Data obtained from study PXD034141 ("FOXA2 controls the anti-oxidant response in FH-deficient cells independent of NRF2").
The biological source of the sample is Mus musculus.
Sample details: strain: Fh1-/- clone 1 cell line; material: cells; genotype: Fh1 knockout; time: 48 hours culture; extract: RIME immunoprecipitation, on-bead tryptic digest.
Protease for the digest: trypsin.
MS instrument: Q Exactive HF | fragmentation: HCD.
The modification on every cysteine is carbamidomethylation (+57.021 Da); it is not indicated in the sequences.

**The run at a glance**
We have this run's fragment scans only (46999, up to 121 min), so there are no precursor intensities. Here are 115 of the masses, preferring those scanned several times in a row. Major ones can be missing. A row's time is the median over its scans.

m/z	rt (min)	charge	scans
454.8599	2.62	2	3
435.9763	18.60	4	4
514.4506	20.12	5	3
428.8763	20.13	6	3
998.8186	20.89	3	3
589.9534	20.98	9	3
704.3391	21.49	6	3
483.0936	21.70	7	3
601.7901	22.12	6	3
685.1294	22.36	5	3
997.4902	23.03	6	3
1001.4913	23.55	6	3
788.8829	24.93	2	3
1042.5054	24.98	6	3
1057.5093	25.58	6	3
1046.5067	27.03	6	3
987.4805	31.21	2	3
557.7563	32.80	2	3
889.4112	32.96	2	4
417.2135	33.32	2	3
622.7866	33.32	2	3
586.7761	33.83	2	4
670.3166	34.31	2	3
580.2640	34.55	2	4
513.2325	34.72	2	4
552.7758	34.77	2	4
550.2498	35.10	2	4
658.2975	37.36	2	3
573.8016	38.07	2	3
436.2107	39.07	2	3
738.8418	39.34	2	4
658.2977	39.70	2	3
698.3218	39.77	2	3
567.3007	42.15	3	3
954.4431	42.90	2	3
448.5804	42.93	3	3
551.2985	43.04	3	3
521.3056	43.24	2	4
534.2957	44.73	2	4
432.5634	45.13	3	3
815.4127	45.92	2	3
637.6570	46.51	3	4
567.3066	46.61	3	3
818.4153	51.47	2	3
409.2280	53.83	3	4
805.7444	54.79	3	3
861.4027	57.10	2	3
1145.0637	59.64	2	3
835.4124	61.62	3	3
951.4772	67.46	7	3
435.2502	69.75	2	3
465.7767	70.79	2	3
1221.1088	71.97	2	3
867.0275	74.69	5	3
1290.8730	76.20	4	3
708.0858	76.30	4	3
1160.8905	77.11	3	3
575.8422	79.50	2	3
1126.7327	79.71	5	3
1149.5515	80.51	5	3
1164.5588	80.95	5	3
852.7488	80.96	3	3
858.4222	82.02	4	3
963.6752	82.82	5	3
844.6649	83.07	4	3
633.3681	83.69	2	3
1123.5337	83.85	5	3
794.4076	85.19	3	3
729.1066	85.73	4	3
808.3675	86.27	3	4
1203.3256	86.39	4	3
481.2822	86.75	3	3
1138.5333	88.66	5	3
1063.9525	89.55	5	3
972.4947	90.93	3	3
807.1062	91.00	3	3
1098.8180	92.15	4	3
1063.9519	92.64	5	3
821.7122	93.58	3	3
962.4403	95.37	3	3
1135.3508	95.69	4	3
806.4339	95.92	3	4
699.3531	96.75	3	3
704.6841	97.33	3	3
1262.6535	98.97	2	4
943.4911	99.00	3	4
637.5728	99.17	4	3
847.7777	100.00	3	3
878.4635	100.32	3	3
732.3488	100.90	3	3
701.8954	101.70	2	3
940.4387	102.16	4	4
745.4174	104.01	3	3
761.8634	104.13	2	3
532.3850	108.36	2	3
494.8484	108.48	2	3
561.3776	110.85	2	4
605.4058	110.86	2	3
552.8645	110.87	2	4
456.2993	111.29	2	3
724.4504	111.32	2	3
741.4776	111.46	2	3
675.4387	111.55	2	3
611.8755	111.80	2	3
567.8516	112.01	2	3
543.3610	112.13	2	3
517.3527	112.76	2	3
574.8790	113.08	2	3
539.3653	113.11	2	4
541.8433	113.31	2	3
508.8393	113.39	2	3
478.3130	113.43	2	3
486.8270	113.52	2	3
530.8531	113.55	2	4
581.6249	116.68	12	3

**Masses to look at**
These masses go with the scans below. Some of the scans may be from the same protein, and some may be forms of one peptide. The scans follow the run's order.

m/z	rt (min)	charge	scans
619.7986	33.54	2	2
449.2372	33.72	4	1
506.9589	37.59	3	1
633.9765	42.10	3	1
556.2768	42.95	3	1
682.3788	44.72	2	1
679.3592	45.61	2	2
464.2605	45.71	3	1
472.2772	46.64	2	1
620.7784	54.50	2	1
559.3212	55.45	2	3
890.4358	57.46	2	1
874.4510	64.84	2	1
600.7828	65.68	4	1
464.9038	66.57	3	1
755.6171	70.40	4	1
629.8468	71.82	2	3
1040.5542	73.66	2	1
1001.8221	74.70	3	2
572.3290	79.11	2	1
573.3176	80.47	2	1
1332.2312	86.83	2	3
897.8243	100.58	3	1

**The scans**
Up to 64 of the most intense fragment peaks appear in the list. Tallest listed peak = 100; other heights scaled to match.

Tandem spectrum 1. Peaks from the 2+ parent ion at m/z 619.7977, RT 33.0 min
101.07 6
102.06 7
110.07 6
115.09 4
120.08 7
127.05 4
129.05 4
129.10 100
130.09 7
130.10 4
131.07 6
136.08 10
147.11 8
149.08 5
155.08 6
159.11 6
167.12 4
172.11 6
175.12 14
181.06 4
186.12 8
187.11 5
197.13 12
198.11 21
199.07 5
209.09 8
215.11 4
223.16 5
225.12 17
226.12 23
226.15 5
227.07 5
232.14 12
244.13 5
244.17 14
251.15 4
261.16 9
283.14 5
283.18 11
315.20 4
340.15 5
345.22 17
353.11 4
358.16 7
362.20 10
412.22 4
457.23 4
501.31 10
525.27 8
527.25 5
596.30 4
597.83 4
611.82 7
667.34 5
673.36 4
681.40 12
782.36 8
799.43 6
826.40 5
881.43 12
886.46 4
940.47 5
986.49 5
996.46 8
Annotated peaks: 129.10 [y1-H2O], 130.09 [y1-NH3], 136.08 [imm Y], 147.11 [y1], 244.13 [y2-NH3], 261.16 [y2], 340.15 [b2-H2O], 358.16 [b2], 362.20 [y3], 457.23 [b3], 525.27 [y4], 596.30 [y5], 667.34 [y6], 782.36 [y7], 881.43 [y8], 996.46 [y9]
Peptide matches:
1. K[Glutaryl]DVDAAYTNK (confidence 90%)
Source protein: Keratin, type II cytoskeletal 7 (Krt7, Q9DCV7) (or a close relative)

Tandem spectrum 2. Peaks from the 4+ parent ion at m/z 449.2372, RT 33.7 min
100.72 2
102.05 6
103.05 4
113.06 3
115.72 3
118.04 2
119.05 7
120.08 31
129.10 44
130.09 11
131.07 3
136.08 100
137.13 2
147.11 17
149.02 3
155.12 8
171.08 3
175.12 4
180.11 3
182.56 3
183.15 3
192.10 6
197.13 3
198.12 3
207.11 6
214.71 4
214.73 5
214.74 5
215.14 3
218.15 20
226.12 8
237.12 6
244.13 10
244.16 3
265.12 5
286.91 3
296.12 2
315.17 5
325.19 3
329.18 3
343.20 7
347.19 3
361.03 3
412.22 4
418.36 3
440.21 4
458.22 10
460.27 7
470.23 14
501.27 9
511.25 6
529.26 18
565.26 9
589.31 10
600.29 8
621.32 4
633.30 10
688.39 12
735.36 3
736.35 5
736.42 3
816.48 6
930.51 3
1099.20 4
Annotated peaks: 102.05 [imm E], 129.10 [y1-H2O], 130.09 [y1-NH3], 136.08 [imm Y], 147.11 [y1], 218.15 [y2], 226.12 [b2-H2O], 237.12 [int(YT-CO)], 244.13 [b2], 265.12 [int(YT)], 325.19 [b3-H2O], 329.18 [y3-H2O], 343.20 [b3], 347.19 [y3], 440.21 [b4-H2O], 458.22 [b4], 460.27 [y4], 501.27 [a5], 511.25 [b5-H2O], 529.26 [b5], 589.31 [y5], 600.29 [b6], 688.39 [y6], 816.48 [y7], 930.51 [y8]
Peptide matches:
1. KDVDAAYTNKVELEAK (confidence 99%)
Source protein: Keratin, type II cytoskeletal 7 (Krt7, Q9DCV7) (or a close relative)

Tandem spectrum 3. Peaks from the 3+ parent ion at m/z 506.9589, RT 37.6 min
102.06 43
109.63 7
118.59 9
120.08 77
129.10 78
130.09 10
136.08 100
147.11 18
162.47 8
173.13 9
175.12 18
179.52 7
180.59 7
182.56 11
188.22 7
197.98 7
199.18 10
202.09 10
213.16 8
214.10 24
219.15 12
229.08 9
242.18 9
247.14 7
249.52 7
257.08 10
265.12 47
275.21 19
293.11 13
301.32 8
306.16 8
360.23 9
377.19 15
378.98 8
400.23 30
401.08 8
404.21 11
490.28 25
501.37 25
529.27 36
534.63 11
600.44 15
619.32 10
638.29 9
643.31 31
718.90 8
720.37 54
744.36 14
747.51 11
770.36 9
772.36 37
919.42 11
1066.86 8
Annotated peaks: 102.06 [imm E], 120.08 [imm F], 129.10 [y1-H2O], 130.09 [y1-NH3], 147.11 [y1], 275.21 [y2], 360.23 [int(FVL)], 400.23 [b4], 501.37 [y4], 529.27 [b5], 600.44 [y5], 643.31 [b6], 744.36 [a7], 747.51 [y6], 772.36 [b7], 919.42 [b8]
Peptide matches:
1. RTAAENEFVLLKK (confidence 99%)
Source protein: Keratin, type II cytoskeletal 7 (Krt7, Q9DCV7) (or a close relative)
Likely interfering peptide: YETELAMR/2 at m/z 506.74, with 175.12 [y1], 293.11 [b2], 306.16 [y2], 377.19 [y3], 490.28 [y4], 619.32 [y5], 720.37 [y6]

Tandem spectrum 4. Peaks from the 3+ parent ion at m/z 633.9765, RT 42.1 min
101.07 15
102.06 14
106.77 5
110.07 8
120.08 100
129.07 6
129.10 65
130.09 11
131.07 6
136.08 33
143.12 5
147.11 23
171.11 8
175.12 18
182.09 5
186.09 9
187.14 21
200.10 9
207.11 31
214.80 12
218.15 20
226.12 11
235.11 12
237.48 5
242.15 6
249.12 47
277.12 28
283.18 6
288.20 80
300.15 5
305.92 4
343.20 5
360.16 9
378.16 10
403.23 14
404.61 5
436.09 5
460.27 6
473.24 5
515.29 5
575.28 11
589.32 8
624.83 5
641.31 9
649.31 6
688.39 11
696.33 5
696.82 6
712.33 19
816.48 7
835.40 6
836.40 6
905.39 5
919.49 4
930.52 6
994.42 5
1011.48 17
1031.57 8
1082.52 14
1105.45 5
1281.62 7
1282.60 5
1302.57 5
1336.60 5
Annotated peaks: 101.07 [imm Q], 102.06 [imm E], 110.07 [imm H], 120.08 [imm F], 129.07 [int(AG)], 175.12 [y1], 200.10 [int(QA)], 242.15 [int(LQ)], 249.12 [a2], 277.12 [b2], 288.20 [y2], 300.15 [int(GK[Glutaryl])], 343.20 [int(TLQ)], 360.16 [b3-H2O], 378.16 [b3], 403.23 [y3], 575.28 [y5], 641.31 [y11++], 696.33 [y12-H2O++], 696.82 [y12-NH3++], 712.33 [y6], 1011.48 [y8], 1082.52 [y9], 1281.62 [y11]
Peptide matches:
1. FETLQAQAGK[Glutaryl]HGDDLR (confidence 90%)
Source protein: Keratin, type II cytoskeletal 7 (Krt7, Q9DCV7) (or a close relative)

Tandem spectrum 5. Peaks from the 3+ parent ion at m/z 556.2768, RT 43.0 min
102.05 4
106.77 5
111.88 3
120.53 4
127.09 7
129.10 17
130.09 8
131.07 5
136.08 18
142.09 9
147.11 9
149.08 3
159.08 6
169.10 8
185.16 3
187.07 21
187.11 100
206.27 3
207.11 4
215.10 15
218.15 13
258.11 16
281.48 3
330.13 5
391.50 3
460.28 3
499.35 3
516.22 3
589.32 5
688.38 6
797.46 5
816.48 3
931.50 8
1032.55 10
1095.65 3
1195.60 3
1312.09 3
Against scan 2, the neutral mass is about 127.11 Da lighter. Recurring here: that scan's y1, y2, y4, y5, y6 and y7.
Annotated peaks: 102.05 [imm E], 129.10 [y1-H2O], 130.09 [y1-NH3], 136.08 [imm Y], 147.11 [y1], 159.08 [int(DA-CO)], 187.07 [int(DA)], 187.11 [a2], 215.10 [b2], 218.15 [y2], 258.11 [int(DAA)], 330.13 [b3], 460.28 [y4], 589.32 [y5], 688.38 [y6], 816.48 [y7], 931.50 [y8], 1032.55 [y9], 1195.60 [y10]
Peptide matches:
1. DVDAAYTN[Deamidated]KVELEAK (confidence 99%)
Source protein: Keratin, type II cytoskeletal 7 (Krt7, Q9DCV7) (or a close relative)

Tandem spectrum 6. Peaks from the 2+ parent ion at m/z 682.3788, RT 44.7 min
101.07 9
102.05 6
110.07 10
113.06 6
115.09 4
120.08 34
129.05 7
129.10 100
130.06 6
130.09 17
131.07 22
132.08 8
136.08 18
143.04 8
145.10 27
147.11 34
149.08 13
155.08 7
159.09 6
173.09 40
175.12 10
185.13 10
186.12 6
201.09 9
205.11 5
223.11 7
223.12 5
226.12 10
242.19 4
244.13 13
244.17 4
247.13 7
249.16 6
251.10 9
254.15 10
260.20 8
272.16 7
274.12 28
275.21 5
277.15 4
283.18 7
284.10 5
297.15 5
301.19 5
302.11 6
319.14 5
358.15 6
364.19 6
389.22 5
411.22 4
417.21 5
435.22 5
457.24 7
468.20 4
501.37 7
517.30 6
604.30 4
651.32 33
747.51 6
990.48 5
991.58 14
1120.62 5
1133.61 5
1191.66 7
Relative to scan 3, the neutral mass is about 155.11 Da lighter. Shared peaks include scan 3's y1, y2, y4 and y6.
Annotated peaks: 102.05 [imm E], 120.08 [imm F], 129.10 [y1-H2O], 130.09 [y1-NH3], 145.10 [a2], 147.11 [y1], 155.08 [b2-H2O], 173.09 [b2], 226.12 [b3-H2O], 244.13 [b3], 275.21 [y2], 501.37 [y4], 747.51 [y6], 991.58 [y8], 1120.62 [y9], 1191.66 [y10]
Peptide matches:
1. TAAEN[Deamidated]EFVLLKK (confidence 95%)
Source protein: Keratin, type II cytoskeletal 7 (Krt7, Q9DCV7) (or a close relative)

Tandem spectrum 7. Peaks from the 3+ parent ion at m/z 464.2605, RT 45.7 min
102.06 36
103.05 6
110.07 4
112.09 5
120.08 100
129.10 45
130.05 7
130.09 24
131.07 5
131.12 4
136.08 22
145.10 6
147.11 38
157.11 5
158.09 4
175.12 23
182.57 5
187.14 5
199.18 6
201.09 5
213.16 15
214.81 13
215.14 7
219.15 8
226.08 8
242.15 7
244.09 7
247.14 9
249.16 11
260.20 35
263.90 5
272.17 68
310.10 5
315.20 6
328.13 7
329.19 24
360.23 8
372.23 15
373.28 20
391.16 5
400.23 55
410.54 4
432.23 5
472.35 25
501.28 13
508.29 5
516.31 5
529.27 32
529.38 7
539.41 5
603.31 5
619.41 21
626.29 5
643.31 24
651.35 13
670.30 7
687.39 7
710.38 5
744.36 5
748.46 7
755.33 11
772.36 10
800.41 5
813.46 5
Relative to scan 3, the neutral mass is about 128.10 Da lighter. Recurring here: scan 3's b4, b5, b6, b7 and y1. Shifted by that mass: that scan's y4 to 373.28 (y3 here), y5 to 472.35 (y4 here), y6 to 619.41 (y5 here).
Annotated peaks: 102.06 [imm E], 112.09 [imm R-NH3], 120.08 [imm F], 129.10 [y1-H2O], 130.09 [y1-NH3], 147.11 [y1], 187.14 [y3++], 201.09 [int(AE)], 213.16 [int(VL)], 219.15 [int(FV-CO)], 226.08 [int(EN-H2O)], 244.09 [int(EN)], 247.14 [int(FV)], 260.20 [y2], 329.19 [b3], 360.23 [int(FVL)], 372.23 [a4], 373.28 [y3], 391.16 [int(NEF)], 400.23 [b4], 472.35 [y4], 501.28 [a5], 529.27 [b5], 619.41 [y5], 626.29 [b6-NH3], 643.31 [b6], 744.36 [a7], 748.46 [y6], 755.33 [b7-NH3], 772.36 [b7]
Peptide matches:
1. RTAAENEFVLLK (confidence 99%)
Source protein: Keratin, type II cytoskeletal 7 (Krt7, Q9DCV7) (or a close relative)

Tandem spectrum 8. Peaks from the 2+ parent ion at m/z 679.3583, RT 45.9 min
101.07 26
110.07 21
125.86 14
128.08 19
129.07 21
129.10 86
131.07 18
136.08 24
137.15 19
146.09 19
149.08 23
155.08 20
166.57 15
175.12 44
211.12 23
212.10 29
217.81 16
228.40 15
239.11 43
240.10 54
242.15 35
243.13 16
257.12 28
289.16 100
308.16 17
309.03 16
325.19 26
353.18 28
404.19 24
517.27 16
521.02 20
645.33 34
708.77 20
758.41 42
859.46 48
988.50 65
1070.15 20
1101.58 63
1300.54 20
Annotated peaks: 101.07 [a1], 175.12 [y1], 239.11 [b2-H2O], 240.10 [b2-NH3], 242.15 [int(QL)], 243.13 [int(LE)], 257.12 [b2], 289.16 [y3], 353.18 [b3-NH3], 404.19 [y4], 517.27 [y5], 645.33 [y6], 758.41 [y7], 859.46 [y8], 988.50 [y9], 1101.58 [y10]
Peptide matches:
1. QQLETLQLDGGR (confidence 99%)
Source protein: Keratin, type II cytoskeletal 7 (Krt7, Q9DCV7) (or a close relative)

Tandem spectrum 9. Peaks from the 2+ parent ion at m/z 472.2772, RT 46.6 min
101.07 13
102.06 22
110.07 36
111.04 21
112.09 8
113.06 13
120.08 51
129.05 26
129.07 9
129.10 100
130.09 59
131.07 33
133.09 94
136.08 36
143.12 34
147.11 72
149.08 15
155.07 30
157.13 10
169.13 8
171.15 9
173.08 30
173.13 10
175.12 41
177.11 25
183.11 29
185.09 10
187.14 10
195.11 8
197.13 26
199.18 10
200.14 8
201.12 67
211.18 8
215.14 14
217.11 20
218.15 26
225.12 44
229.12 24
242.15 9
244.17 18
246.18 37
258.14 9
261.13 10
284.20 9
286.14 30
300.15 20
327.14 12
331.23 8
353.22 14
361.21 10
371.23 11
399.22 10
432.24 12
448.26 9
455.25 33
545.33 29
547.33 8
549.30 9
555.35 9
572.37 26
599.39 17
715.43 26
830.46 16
Annotated peaks: 129.10 [y1-H2O], 130.09 [y1-NH3], 147.11 [y1], 201.12 [a2], 229.12 [b2], 246.18 [y2], 258.14 [a3], 284.20 [int(GII)], 286.14 [b3], 300.15 [int(IAD)], 361.21 [y3], 371.23 [a4], 399.22 [b4], 432.24 [y4], 545.33 [y5], 715.43 [y7], 830.46 [y8]
Peptide matches:
1. LDGIIADVK (confidence 99%)
Source protein: Keratin, type II cytoskeletal 7 (Krt7, Q9DCV7) (or a close relative)

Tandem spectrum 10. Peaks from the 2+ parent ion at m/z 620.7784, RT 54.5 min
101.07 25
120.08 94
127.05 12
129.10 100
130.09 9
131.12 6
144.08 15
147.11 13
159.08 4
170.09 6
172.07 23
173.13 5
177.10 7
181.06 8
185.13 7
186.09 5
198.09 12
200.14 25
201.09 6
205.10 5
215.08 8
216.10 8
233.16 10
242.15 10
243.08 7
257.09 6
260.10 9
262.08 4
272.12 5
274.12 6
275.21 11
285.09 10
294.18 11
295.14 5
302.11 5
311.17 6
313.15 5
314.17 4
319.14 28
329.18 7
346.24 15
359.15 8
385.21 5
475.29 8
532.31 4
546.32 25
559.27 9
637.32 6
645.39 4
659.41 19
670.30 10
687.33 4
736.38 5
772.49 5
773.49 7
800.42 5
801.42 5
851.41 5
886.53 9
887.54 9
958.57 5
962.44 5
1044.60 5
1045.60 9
Annotated peaks: 101.07 [imm Q], 120.08 [imm F], 129.10 [y1-H2O], 130.09 [y1-NH3], 147.11 [y1], 198.09 [b2-CH4SO], 262.08 [b2], 294.18 [y2], 314.17 [int(DVV)], 637.32 [y5], 736.38 [y6], 851.41 [y7], 962.44 [y8-NH3]
Peptide matches:
1. NM[Oxidation]QDVVEDFK (confidence 99%)
Source protein: Keratin, type II cytoskeletal 7 (Krt7, Q9DCV7) (or a close relative)
Likely interfering peptide: NGFIQSLKDDPSQSANLLAEAKK/4 at m/z 619.33, with 172.07 [b2], 275.21 [y2], 319.14 [b3], 346.24 [y3], 475.29 [y4], 546.32 [y5], 659.41 [y6], 772.49 [y7], 886.53 [y8], 1044.60 [y10]

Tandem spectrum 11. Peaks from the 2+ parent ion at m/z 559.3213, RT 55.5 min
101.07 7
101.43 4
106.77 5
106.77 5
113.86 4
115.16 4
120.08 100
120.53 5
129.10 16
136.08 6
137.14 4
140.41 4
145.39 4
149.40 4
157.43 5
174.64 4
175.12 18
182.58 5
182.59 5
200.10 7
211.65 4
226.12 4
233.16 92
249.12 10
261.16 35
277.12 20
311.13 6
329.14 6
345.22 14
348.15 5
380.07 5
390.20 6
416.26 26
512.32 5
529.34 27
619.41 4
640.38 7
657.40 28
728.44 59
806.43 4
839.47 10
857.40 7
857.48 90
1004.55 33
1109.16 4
Annotated peaks: 101.07 [imm Q], 120.08 [imm F], 175.12 [y1], 200.10 [int(AQ)], 233.16 [a2], 249.12 [int(FE-CO)], 261.16 [b2], 277.12 [int(FE)], 311.13 [int(EAQ-H2O)], 329.14 [int(EAQ)], 345.22 [y3], 348.15 [int(FEA)], 390.20 [b3], 416.26 [y4], 529.34 [y5], 640.38 [y6-NH3], 657.40 [y6], 728.44 [y7], 839.47 [y8-H2O], 857.48 [y8], 1004.55 [y9]
Peptide matches:
1. IFEAQIAGLR (confidence 99%)
Source protein: Keratin, type II cytoskeletal 7 (Krt7, Q9DCV7) (or a close relative)

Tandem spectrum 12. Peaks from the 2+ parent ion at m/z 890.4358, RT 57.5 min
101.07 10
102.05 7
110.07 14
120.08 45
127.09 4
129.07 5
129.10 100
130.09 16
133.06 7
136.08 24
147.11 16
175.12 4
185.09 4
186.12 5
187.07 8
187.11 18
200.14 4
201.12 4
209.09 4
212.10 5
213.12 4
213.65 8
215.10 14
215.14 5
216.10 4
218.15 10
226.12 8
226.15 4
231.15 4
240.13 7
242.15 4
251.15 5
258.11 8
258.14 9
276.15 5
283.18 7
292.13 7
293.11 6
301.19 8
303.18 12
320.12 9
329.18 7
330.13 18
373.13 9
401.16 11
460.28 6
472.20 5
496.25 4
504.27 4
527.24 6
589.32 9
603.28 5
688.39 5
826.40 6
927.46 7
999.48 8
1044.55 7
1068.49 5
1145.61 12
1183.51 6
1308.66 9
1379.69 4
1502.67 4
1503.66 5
Compared with scan 2, this peptide measures about 14.06 Da lighter. The peaks in common include that scan's y1, y2, y4, y5 and y6.
Annotated peaks: 102.05 [imm E], 129.10 [y1-H2O], 130.09 [y1-NH3], 136.08 [imm Y], 147.11 [y1], 187.11 [a2], 200.14 [y2-H2O], 201.12 [y2-NH3], 215.10 [b2], 218.15 [y2], 258.11 [int(DAA)], 329.18 [y3-H2O], 330.13 [b3], 401.16 [b4], 460.28 [y4], 472.20 [b5], 589.32 [y5], 688.39 [y6], 1044.55 [y8], 1145.61 [y9], 1308.66 [y10], 1379.69 [y11]
Peptide matches:
1. DVDAAYTNK[Glutaryl]VELEAK (confidence 85%)
Source protein: Keratin, type II cytoskeletal 7 (Krt7, Q9DCV7) (or a close relative)

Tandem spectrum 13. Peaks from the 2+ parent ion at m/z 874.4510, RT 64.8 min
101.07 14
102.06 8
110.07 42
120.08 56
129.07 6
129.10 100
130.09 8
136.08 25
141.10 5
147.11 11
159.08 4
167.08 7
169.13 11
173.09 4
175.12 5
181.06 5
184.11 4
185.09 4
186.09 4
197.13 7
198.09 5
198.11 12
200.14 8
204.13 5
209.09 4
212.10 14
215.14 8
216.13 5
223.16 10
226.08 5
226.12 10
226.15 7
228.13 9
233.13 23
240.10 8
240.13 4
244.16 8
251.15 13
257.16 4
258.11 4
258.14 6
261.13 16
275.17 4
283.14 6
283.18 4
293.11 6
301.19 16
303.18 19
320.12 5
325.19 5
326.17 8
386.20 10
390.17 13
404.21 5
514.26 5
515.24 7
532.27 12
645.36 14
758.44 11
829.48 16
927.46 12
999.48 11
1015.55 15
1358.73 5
Annotated peaks: 101.07 [imm Q], 102.06 [imm E], 129.10 [y1-H2O], 130.09 [y1-NH3], 147.11 [y1], 197.13 [b2-CH4SO], 233.13 [a2], 257.16 [y2-H2O], 258.14 [y2-NH3], 261.13 [b2], 275.17 [y2], 326.17 [b3-CH4SO], 386.20 [y3-H2O], 390.17 [b3], 404.21 [y3], 514.26 [y4-H2O], 515.24 [y4-NH3], 532.27 [y4], 645.36 [y5], 758.44 [y6], 829.48 [y7], 1015.55 [y8], 1358.73 [y10]
Peptide matches:
1. M[Oxidation]LETK[Glutaryl]WALLQEQK (confidence 90%)
Source protein: Keratin, type II cytoskeletal 7 (Krt7, Q9DCV7) (or a close relative)

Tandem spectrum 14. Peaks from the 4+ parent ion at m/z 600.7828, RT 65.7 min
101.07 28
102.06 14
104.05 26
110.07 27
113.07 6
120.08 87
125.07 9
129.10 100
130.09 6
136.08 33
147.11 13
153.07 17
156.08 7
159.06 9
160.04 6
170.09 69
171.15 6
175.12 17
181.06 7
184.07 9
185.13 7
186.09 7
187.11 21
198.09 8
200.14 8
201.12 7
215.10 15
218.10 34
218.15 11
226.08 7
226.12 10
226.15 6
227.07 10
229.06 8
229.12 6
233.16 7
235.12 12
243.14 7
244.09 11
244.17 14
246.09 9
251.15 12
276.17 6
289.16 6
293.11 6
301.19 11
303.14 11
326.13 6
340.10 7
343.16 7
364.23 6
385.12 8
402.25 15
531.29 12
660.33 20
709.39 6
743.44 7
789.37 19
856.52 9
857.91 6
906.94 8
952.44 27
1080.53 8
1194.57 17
Annotated peaks: 101.07 [imm Q], 102.06 [imm E], 104.05 [imm M], 120.08 [imm F], 136.08 [imm Y], 175.12 [y1], 218.10 [a2], 229.06 [b2-NH3], 246.09 [b2], 289.16 [y2], 343.16 [int(QDV)], 402.25 [y3], 531.29 [y4], 660.33 [y5], 789.37 [y6], 906.94 [y14++], 952.44 [y7], 1080.53 [y8], 1194.57 [y9]
Peptide matches:
1. NMQDVVEDFKNKYEEEINR (confidence 99%)
Source protein: Keratin, type II cytoskeletal 7 (Krt7, Q9DCV7) (or a close relative)

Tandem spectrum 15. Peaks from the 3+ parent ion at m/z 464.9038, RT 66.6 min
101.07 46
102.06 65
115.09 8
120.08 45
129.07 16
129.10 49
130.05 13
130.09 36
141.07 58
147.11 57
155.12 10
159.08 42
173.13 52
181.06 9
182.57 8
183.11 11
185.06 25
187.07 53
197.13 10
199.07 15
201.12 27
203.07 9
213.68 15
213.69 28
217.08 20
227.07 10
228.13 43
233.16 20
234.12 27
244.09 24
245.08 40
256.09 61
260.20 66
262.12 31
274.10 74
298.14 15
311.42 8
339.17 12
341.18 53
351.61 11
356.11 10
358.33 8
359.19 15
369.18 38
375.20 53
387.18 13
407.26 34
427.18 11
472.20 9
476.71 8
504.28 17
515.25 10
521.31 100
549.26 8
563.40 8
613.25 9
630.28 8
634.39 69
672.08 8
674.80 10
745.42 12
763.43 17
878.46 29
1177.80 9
Annotated peaks: 101.07 [imm Q], 102.06 [imm E], 120.08 [imm F], 129.10 [y1-H2O], 130.09 [y1-NH3], 147.11 [y1], 159.08 [a2], 173.13 [int(SL-CO)], 183.11 [int(SL-H2O)], 185.06 [int(DS-H2O)], 187.07 [b2], 201.12 [int(SL)], 203.07 [int(DS)], 217.08 [int(DE-CO)], 227.07 [int(DE-H2O)], 228.13 [int(IN)], 234.12 [int(NF-CO)], 244.09 [int(QD)], 245.08 [int(DE)], 256.09 [b3-H2O], 260.20 [y2], 262.12 [int(NF)], 274.10 [b3], 359.19 [a4], 369.18 [b4-H2O], 375.20 [int(INF)], 387.18 [b4], 407.26 [y3], 472.20 [int(DEIN)], 504.28 [y4-NH3], 515.25 [b5], 521.31 [y4], 630.28 [b6], 634.39 [y5], 745.42 [y6-H2O], 763.43 [y6], 878.46 [y7]
Peptide matches:
1. ADSLQDEINFLK (confidence 99%)
Source protein: Keratin, type II cytoskeletal 7 (Krt7, Q9DCV7) (or a close relative)

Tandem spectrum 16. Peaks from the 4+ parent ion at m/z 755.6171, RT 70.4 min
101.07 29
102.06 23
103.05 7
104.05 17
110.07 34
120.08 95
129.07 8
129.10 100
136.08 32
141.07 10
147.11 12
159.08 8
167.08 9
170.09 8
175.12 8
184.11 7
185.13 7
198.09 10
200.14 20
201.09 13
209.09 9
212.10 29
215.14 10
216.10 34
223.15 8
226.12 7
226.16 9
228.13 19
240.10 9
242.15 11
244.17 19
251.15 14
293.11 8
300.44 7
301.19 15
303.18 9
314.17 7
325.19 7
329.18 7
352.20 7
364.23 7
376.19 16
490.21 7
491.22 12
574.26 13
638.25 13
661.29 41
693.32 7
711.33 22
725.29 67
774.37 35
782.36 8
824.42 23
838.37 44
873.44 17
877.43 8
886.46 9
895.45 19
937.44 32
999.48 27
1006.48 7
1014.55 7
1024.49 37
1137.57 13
Annotated peaks: 101.07 [imm Q], 102.06 [imm E], 104.05 [imm M], 110.07 [imm H], 175.12 [y1], 215.14 [b2], 314.17 [int(ELA)], 329.18 [int(LQS)], 352.20 [b3], 376.19 [y3], 491.22 [y4], 574.26 [y5-CH4SO], 638.25 [y5], 661.29 [y6-CH4SO], 693.32 [b6-H2O], 711.33 [b6], 725.29 [y6], 774.37 [y7-CH4SO], 824.42 [b7], 838.37 [y7], 873.44 [y8-CH4SO], 877.43 [b8-H2O], 895.45 [b8], 937.44 [y8], 1006.48 [b9-H2O], 1024.49 [b9], 1137.57 [b10]
Peptide matches:
1. TLHETELAELQSQISDTSVVLSM[Oxidation]DNSR (confidence 99%)
Source protein: Keratin, type II cytoskeletal 7 (Krt7, Q9DCV7) (or a close relative)

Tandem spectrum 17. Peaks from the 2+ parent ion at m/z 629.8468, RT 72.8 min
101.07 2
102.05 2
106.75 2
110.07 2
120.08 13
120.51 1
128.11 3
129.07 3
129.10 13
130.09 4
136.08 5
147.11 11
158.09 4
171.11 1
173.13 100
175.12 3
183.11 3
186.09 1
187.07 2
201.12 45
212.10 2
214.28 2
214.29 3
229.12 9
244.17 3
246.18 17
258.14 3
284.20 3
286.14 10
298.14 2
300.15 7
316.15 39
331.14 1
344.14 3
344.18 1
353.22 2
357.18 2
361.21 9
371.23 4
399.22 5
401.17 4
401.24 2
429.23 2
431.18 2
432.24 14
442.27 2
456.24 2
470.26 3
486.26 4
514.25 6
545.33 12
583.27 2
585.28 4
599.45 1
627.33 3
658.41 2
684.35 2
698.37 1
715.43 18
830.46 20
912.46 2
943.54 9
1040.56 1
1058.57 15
Compared with scan 9, the neutral mass is about 315.14 Da heavier. Recurring here: scan 9's y1, y2, y3, y4, y5, y7 and y8.
Annotated peaks: 129.10 [y1-H2O], 130.09 [y1-NH3], 147.11 [y1], 171.11 [int(GI)], 173.13 [a2], 183.11 [b2-H2O], 187.07 [int(AD)], 201.12 [b2], 229.12 [int(LD)], 246.18 [y2], 284.20 [int(GII)], 286.14 [int(LDG)], 298.14 [b3-H2O], 300.15 [int(IAD)], 316.15 [b3], 344.14 [int(DLD)], 344.18 [y3-NH3], 361.21 [y3], 399.22 [int(LDGI)], 401.17 [int(DLDG)], 401.24 [a4], 429.23 [b4], 432.24 [y4], 545.33 [y5], 583.27 [b6-H2O], 658.41 [y6], 715.43 [y7], 830.46 [y8], 943.54 [y9], 1040.56 [y10-H2O], 1058.57 [y10]
Peptide matches:
1. SLDLDGIIADVK (confidence 99%)
Source protein: Keratin, type II cytoskeletal 7 (Krt7, Q9DCV7) (or a close relative)

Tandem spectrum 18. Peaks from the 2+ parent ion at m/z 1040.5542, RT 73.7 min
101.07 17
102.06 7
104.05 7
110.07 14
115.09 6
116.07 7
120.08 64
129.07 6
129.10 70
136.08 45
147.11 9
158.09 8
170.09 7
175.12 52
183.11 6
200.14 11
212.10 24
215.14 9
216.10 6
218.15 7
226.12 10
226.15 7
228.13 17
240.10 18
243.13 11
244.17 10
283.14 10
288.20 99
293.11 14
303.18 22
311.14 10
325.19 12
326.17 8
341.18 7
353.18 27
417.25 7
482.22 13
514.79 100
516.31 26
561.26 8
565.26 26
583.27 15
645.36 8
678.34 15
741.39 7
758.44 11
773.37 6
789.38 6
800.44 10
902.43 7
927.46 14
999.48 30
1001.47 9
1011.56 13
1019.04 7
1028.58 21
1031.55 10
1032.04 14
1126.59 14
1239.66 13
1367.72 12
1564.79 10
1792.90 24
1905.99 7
Annotated peaks: 101.07 [imm Q], 102.06 [imm E], 158.09 [y1-NH3], 175.12 [y1], 212.10 [a2], 215.14 [int(TL)], 240.10 [b2], 243.13 [int(LE)], 288.20 [y2], 325.19 [a3], 353.18 [b3], 417.25 [y3], 482.22 [b4], 514.79 [y9++], 516.31 [y4], 565.26 [b5-H2O], 583.27 [b5], 645.36 [y5], 678.34 [b6-H2O], 758.44 [y6], 1011.56 [y9-NH3], 1028.58 [y9], 1031.55 [precursor-H2O++], 1032.04 [precursor-NH3++], 1126.59 [y10-NH3], 1239.66 [y11-NH3], 1367.72 [y12-NH3], 1564.79 [b14], 1792.90 [b16], 1905.99 [b17]
Peptide matches:
1. [Gln->pyro-Glu]-QQLETLQLDGGRLEVELR (confidence 99%)
Source protein: Keratin, type II cytoskeletal 7 (Krt7, Q9DCV7) (or a close relative)

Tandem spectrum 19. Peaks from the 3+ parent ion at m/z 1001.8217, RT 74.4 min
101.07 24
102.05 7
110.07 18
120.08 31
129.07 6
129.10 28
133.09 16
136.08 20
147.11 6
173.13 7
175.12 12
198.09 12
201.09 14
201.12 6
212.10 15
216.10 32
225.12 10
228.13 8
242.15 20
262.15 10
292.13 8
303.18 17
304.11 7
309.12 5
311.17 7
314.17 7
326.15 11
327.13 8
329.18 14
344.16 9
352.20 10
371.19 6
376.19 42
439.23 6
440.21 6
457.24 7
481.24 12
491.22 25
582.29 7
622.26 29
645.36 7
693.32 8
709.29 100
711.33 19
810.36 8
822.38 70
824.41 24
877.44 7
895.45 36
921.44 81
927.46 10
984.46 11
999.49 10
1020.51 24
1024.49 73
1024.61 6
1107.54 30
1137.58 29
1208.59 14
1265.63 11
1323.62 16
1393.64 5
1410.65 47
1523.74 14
Relative to scan 16, this peptide measures about 16.00 Da lighter. The peaks in common include that scan's b6, b7, b8, b9, b10, y1, y3 and y4. Shifted by that mass: scan 16's y5 to 622.26, y6 to 709.29, y7 to 822.38, y8 to 921.44.
Annotated peaks: 101.07 [imm Q], 102.05 [imm E], 110.07 [imm H], 173.13 [int(IS-CO)], 175.12 [y1], 198.09 [int(QS-H2O)], 201.09 [int(AE)], 201.12 [int(IS)], 216.10 [int(QS)], 242.15 [int(LQ)], 262.15 [y2], 304.11 [int(SDT)], 311.17 [int(LQS-H2O)], 314.17 [int(ELA)], 326.15 [int(QSQ-H2O)], 329.18 [int(LQS)], 344.16 [int(QSQ)], 352.20 [b3], 371.19 [int(ELQ)], 376.19 [y3], 457.24 [int(LQSQ)], 481.24 [b4], 491.22 [y4], 582.29 [b5], 622.26 [y5], 693.32 [b6-H2O], 709.29 [y6], 711.33 [b6], 822.38 [y7], 824.41 [b7], 877.44 [b8-H2O], 895.45 [b8], 921.44 [y8], 1020.51 [y9], 1024.49 [b9], 1107.54 [y10], 1137.58 [b10], 1208.59 [y11], 1265.63 [b11], 1323.62 [y12], 1410.65 [y13], 1523.74 [y14]
Peptide matches:
1. TLHETELAELQSQISDTSVVLSMDNSR (confidence 99%)
Source protein: Keratin, type II cytoskeletal 7 (Krt7, Q9DCV7) (or a close relative)

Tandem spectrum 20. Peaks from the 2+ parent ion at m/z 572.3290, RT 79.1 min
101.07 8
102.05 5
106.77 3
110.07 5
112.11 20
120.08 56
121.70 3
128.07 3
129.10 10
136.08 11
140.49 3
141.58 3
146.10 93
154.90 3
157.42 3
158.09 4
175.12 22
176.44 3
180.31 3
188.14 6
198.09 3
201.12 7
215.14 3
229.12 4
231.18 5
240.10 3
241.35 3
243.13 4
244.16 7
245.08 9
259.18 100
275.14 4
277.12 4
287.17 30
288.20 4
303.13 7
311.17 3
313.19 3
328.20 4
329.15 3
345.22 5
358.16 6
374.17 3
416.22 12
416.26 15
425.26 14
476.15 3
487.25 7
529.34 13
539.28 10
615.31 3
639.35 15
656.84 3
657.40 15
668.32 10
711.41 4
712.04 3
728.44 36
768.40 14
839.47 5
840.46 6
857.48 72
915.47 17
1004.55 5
Compared with scan 11, the neutral mass is about 26.02 Da heavier. Recurring here: scan 11's y1, y3, y4, y5, y6, y7, y8 and y9. Shifted by that mass: that scan's b2 to 287.17, b3 to 416.22.
Annotated peaks: 101.07 [imm Q], 102.05 [imm E], 112.11 [a1], 120.08 [imm F], 158.09 [y1-NH3], 175.12 [y1], 259.18 [a2], 277.12 [int(FE)], 287.17 [b2], 288.20 [y2], 313.19 [int(AQI)], 328.20 [y3-NH3], 329.15 [int(EAQ)], 345.22 [y3], 416.22 [b3], 416.26 [y4], 487.25 [b4], 529.34 [y5], 615.31 [b5], 657.40 [y6], 711.41 [y7-NH3], 728.44 [y7], 839.47 [y8-H2O], 840.46 [y8-NH3], 857.48 [y8], 1004.55 [y9]
Peptide matches:
1. [Delta:H(2)C(2)]-IFEAQIAGLR (confidence 85%)
Source protein: Keratin, type II cytoskeletal 7 (Krt7, Q9DCV7) (or a close relative)

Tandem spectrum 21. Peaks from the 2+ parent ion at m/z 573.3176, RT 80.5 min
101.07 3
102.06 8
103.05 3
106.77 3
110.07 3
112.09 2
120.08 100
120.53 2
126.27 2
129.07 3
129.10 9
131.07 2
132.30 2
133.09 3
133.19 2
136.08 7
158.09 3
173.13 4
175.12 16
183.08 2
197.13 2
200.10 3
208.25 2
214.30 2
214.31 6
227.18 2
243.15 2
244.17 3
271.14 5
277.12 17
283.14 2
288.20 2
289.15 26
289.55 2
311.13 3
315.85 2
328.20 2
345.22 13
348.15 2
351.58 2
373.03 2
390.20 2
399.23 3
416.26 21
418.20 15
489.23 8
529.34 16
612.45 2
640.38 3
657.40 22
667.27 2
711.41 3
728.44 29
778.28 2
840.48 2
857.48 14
Compared with scan 11, the neutral mass is about 27.99 Da heavier. The peaks in common include scan 11's y1, y3, y4, y5, y6, y7 and y8. Moved by the same mass: scan 11's b2 to 289.15, b3 to 418.20.
Annotated peaks: 101.07 [imm Q], 102.06 [imm E], 112.09 [imm R-NH3], 120.08 [imm F], 129.07 [int(AG)], 158.09 [y1-NH3], 175.12 [y1], 200.10 [int(AQ)], 271.14 [b2-H2O], 277.12 [int(FE)], 288.20 [y2], 289.15 [b2], 328.20 [y3-NH3], 345.22 [y3], 348.15 [int(FEA)], 390.20 [a3], 399.23 [y4-NH3], 416.26 [y4], 418.20 [b3], 489.23 [b4], 529.34 [y5], 640.38 [y6-NH3], 657.40 [y6], 728.44 [y7], 857.48 [y8]
Peptide matches:
1. [Formyl]-IFEAQIAGLR (confidence 85%)
Source protein: Keratin, type II cytoskeletal 7 (Krt7, Q9DCV7) (or a close relative)

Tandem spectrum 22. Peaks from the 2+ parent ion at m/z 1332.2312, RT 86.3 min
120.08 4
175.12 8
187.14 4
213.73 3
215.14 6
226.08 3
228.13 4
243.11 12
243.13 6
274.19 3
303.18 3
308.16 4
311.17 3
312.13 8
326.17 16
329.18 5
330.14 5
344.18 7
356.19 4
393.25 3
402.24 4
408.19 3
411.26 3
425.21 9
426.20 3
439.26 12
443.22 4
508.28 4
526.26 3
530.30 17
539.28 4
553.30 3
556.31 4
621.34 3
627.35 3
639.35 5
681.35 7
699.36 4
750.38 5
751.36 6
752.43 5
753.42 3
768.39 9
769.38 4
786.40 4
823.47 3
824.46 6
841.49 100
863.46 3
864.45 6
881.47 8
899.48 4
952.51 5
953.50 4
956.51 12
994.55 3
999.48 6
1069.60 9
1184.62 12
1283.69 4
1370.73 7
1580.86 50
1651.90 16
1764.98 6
Annotated peaks: 175.12 [y1], 215.14 [a2], 228.13 [int(IN)], 243.11 [int(NQ)], 243.13 [b2], 274.19 [y2], 311.17 [int(TIN-H2O)], 312.13 [int(NQS-H2O)], 326.17 [b3-H2O], 329.18 [int(TIN)], 330.14 [int(NQS)], 344.18 [b3], 356.19 [int(INQ)], 402.24 [y3], 439.26 [b4-H2O], 443.22 [int(INQS)], 530.30 [y4], 553.30 [b5-H2O], 681.35 [b6-H2O], 699.36 [b6], 768.39 [b7-H2O], 786.40 [b7], 823.47 [y7-H2O], 824.46 [y7-NH3], 841.49 [y7], 881.47 [b8-H2O], 899.48 [b8], 956.51 [y8], 994.55 [b9-H2O], 1069.60 [y9], 1184.62 [y10], 1283.69 [y11], 1370.73 [y12], 1580.86 [y14], 1651.90 [y15], 1764.98 [y16]
Peptide matches:
1. EITINQSLLAPLSVDIDPTIQQVR (confidence 99%)
Source protein: Keratin, type II cytoskeletal 7 (Krt7, Q9DCV7) (or a close relative)

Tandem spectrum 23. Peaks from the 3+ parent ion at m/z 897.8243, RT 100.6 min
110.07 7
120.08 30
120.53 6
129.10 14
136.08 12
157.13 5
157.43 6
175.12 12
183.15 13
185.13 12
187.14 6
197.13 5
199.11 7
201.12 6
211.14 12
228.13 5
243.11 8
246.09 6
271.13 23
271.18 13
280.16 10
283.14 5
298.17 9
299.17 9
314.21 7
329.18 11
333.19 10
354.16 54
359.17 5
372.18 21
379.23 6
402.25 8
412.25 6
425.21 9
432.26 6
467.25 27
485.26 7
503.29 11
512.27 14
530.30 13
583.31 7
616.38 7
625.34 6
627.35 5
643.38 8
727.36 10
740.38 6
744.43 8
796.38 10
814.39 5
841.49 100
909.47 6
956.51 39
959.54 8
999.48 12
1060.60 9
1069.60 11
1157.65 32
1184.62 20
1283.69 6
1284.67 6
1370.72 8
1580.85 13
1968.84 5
Relative to scan 22, this peptide measures about 28.00 Da heavier. Recurring here: that scan's y4, y7, y8, y9, y10, y11, y12 and y14. Shifted by that mass: that scan's b2 to 271.13, b3 to 372.18, b6 to 727.36, b7 to 814.39.
Annotated peaks: 157.13 [int(LA-CO)], 175.12 [y1], 183.15 [int(PL-CO)], 185.13 [int(LA)], 199.11 [int(PT)], 201.12 [int(SL)], 211.14 [int(PL)], 228.13 [int(IN)], 243.11 [int(NQ)], 271.13 [b2], 280.16 [int(PLS-H2O)], 298.17 [int(PLS)], 314.21 [int(SLL)], 329.18 [int(TIN)], 354.16 [b3-H2O], 372.18 [b3], 402.25 [y3], 467.25 [b4-H2O], 485.26 [b4], 512.27 [int(PLSVD)], 530.30 [y4], 643.38 [y5], 727.36 [b6], 744.43 [y6], 796.38 [b7-H2O], 814.39 [b7], 841.49 [y7], 909.47 [b8-H2O], 956.51 [y8], 1069.60 [y9], 1184.62 [y10], 1283.69 [y11], 1370.72 [y12], 1580.85 [y14]
Peptide matches:
1. [Formyl]-EITINQSLLAPLSVDIDPTIQQVR (confidence 90%)
Source protein: Keratin, type II cytoskeletal 7 (Krt7, Q9DCV7) (or a close relative)

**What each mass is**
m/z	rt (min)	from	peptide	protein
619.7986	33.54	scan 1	K[Glutaryl]DVDAAYTNK	Krt7 (or a close relative)
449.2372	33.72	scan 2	KDVDAAYTNKVELEAK	Krt7 (or a close relative)
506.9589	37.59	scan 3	RTAAENEFVLLKK	Krt7 (or a close relative)
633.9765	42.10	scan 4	FETLQAQAGK[Glutaryl]HGDDLR	Krt7 (or a close relative)
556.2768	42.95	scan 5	DVDAAYTN[Deamidated]KVELEAK	Krt7 (or a close relative)
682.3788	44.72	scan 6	TAAEN[Deamidated]EFVLLKK	Krt7 (or a close relative)
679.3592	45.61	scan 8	QQLETLQLDGGR	Krt7 (or a close relative)
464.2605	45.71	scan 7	RTAAENEFVLLK	Krt7 (or a close relative)
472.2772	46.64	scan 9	LDGIIADVK	Krt7 (or a close relative)
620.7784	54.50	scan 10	NM[Oxidation]QDVVEDFK	Krt7 (or a close relative)
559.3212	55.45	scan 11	IFEAQIAGLR	Krt7 (or a close relative)
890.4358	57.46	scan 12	DVDAAYTNK[Glutaryl]VELEAK	Krt7 (or a close relative)
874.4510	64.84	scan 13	M[Oxidation]LETK[Glutaryl]WALLQEQK	Krt7 (or a close relative)
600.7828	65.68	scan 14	NMQDVVEDFKNKYEEEINR	Krt7 (or a close relative)
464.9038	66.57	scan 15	ADSLQDEINFLK	Krt7 (or a close relative)
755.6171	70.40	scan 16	TLHETELAELQSQISDTSVVLSM[Oxidation]DNSR	Krt7 (or a close relative)
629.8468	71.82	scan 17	SLDLDGIIADVK	Krt7 (or a close relative)
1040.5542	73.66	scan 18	[Gln->pyro-Glu]-QQLETLQLDGGRLEVELR	Krt7 (or a close relative)
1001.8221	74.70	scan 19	TLHETELAELQSQISDTSVVLSMDNSR	Krt7 (or a close relative)
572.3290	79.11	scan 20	[Delta:H(2)C(2)]-IFEAQIAGLR	Krt7 (or a close relative)
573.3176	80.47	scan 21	[Formyl]-IFEAQIAGLR	Krt7 (or a close relative)
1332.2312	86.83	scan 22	EITINQSLLAPLSVDIDPTIQQVR	Krt7 (or a close relative)
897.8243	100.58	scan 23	[Formyl]-EITINQSLLAPLSVDIDPTIQQVR	Krt7 (or a close relative)

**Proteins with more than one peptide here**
- Scans 1, 2, 3, 4, 5, 6, 7, 8, 9, 10, 11, 12, 13, 14, 15, 16, 17, 18, 19, 20, 21, 22 and 23: 18 peptides of Keratin, type II cytoskeletal 7 (Krt7, Q9DCV7). These scans cover residues 59-82, 112-124, 134-259 and 281-296 of its 457 residues. 4 of the peptides could also come from a close relative.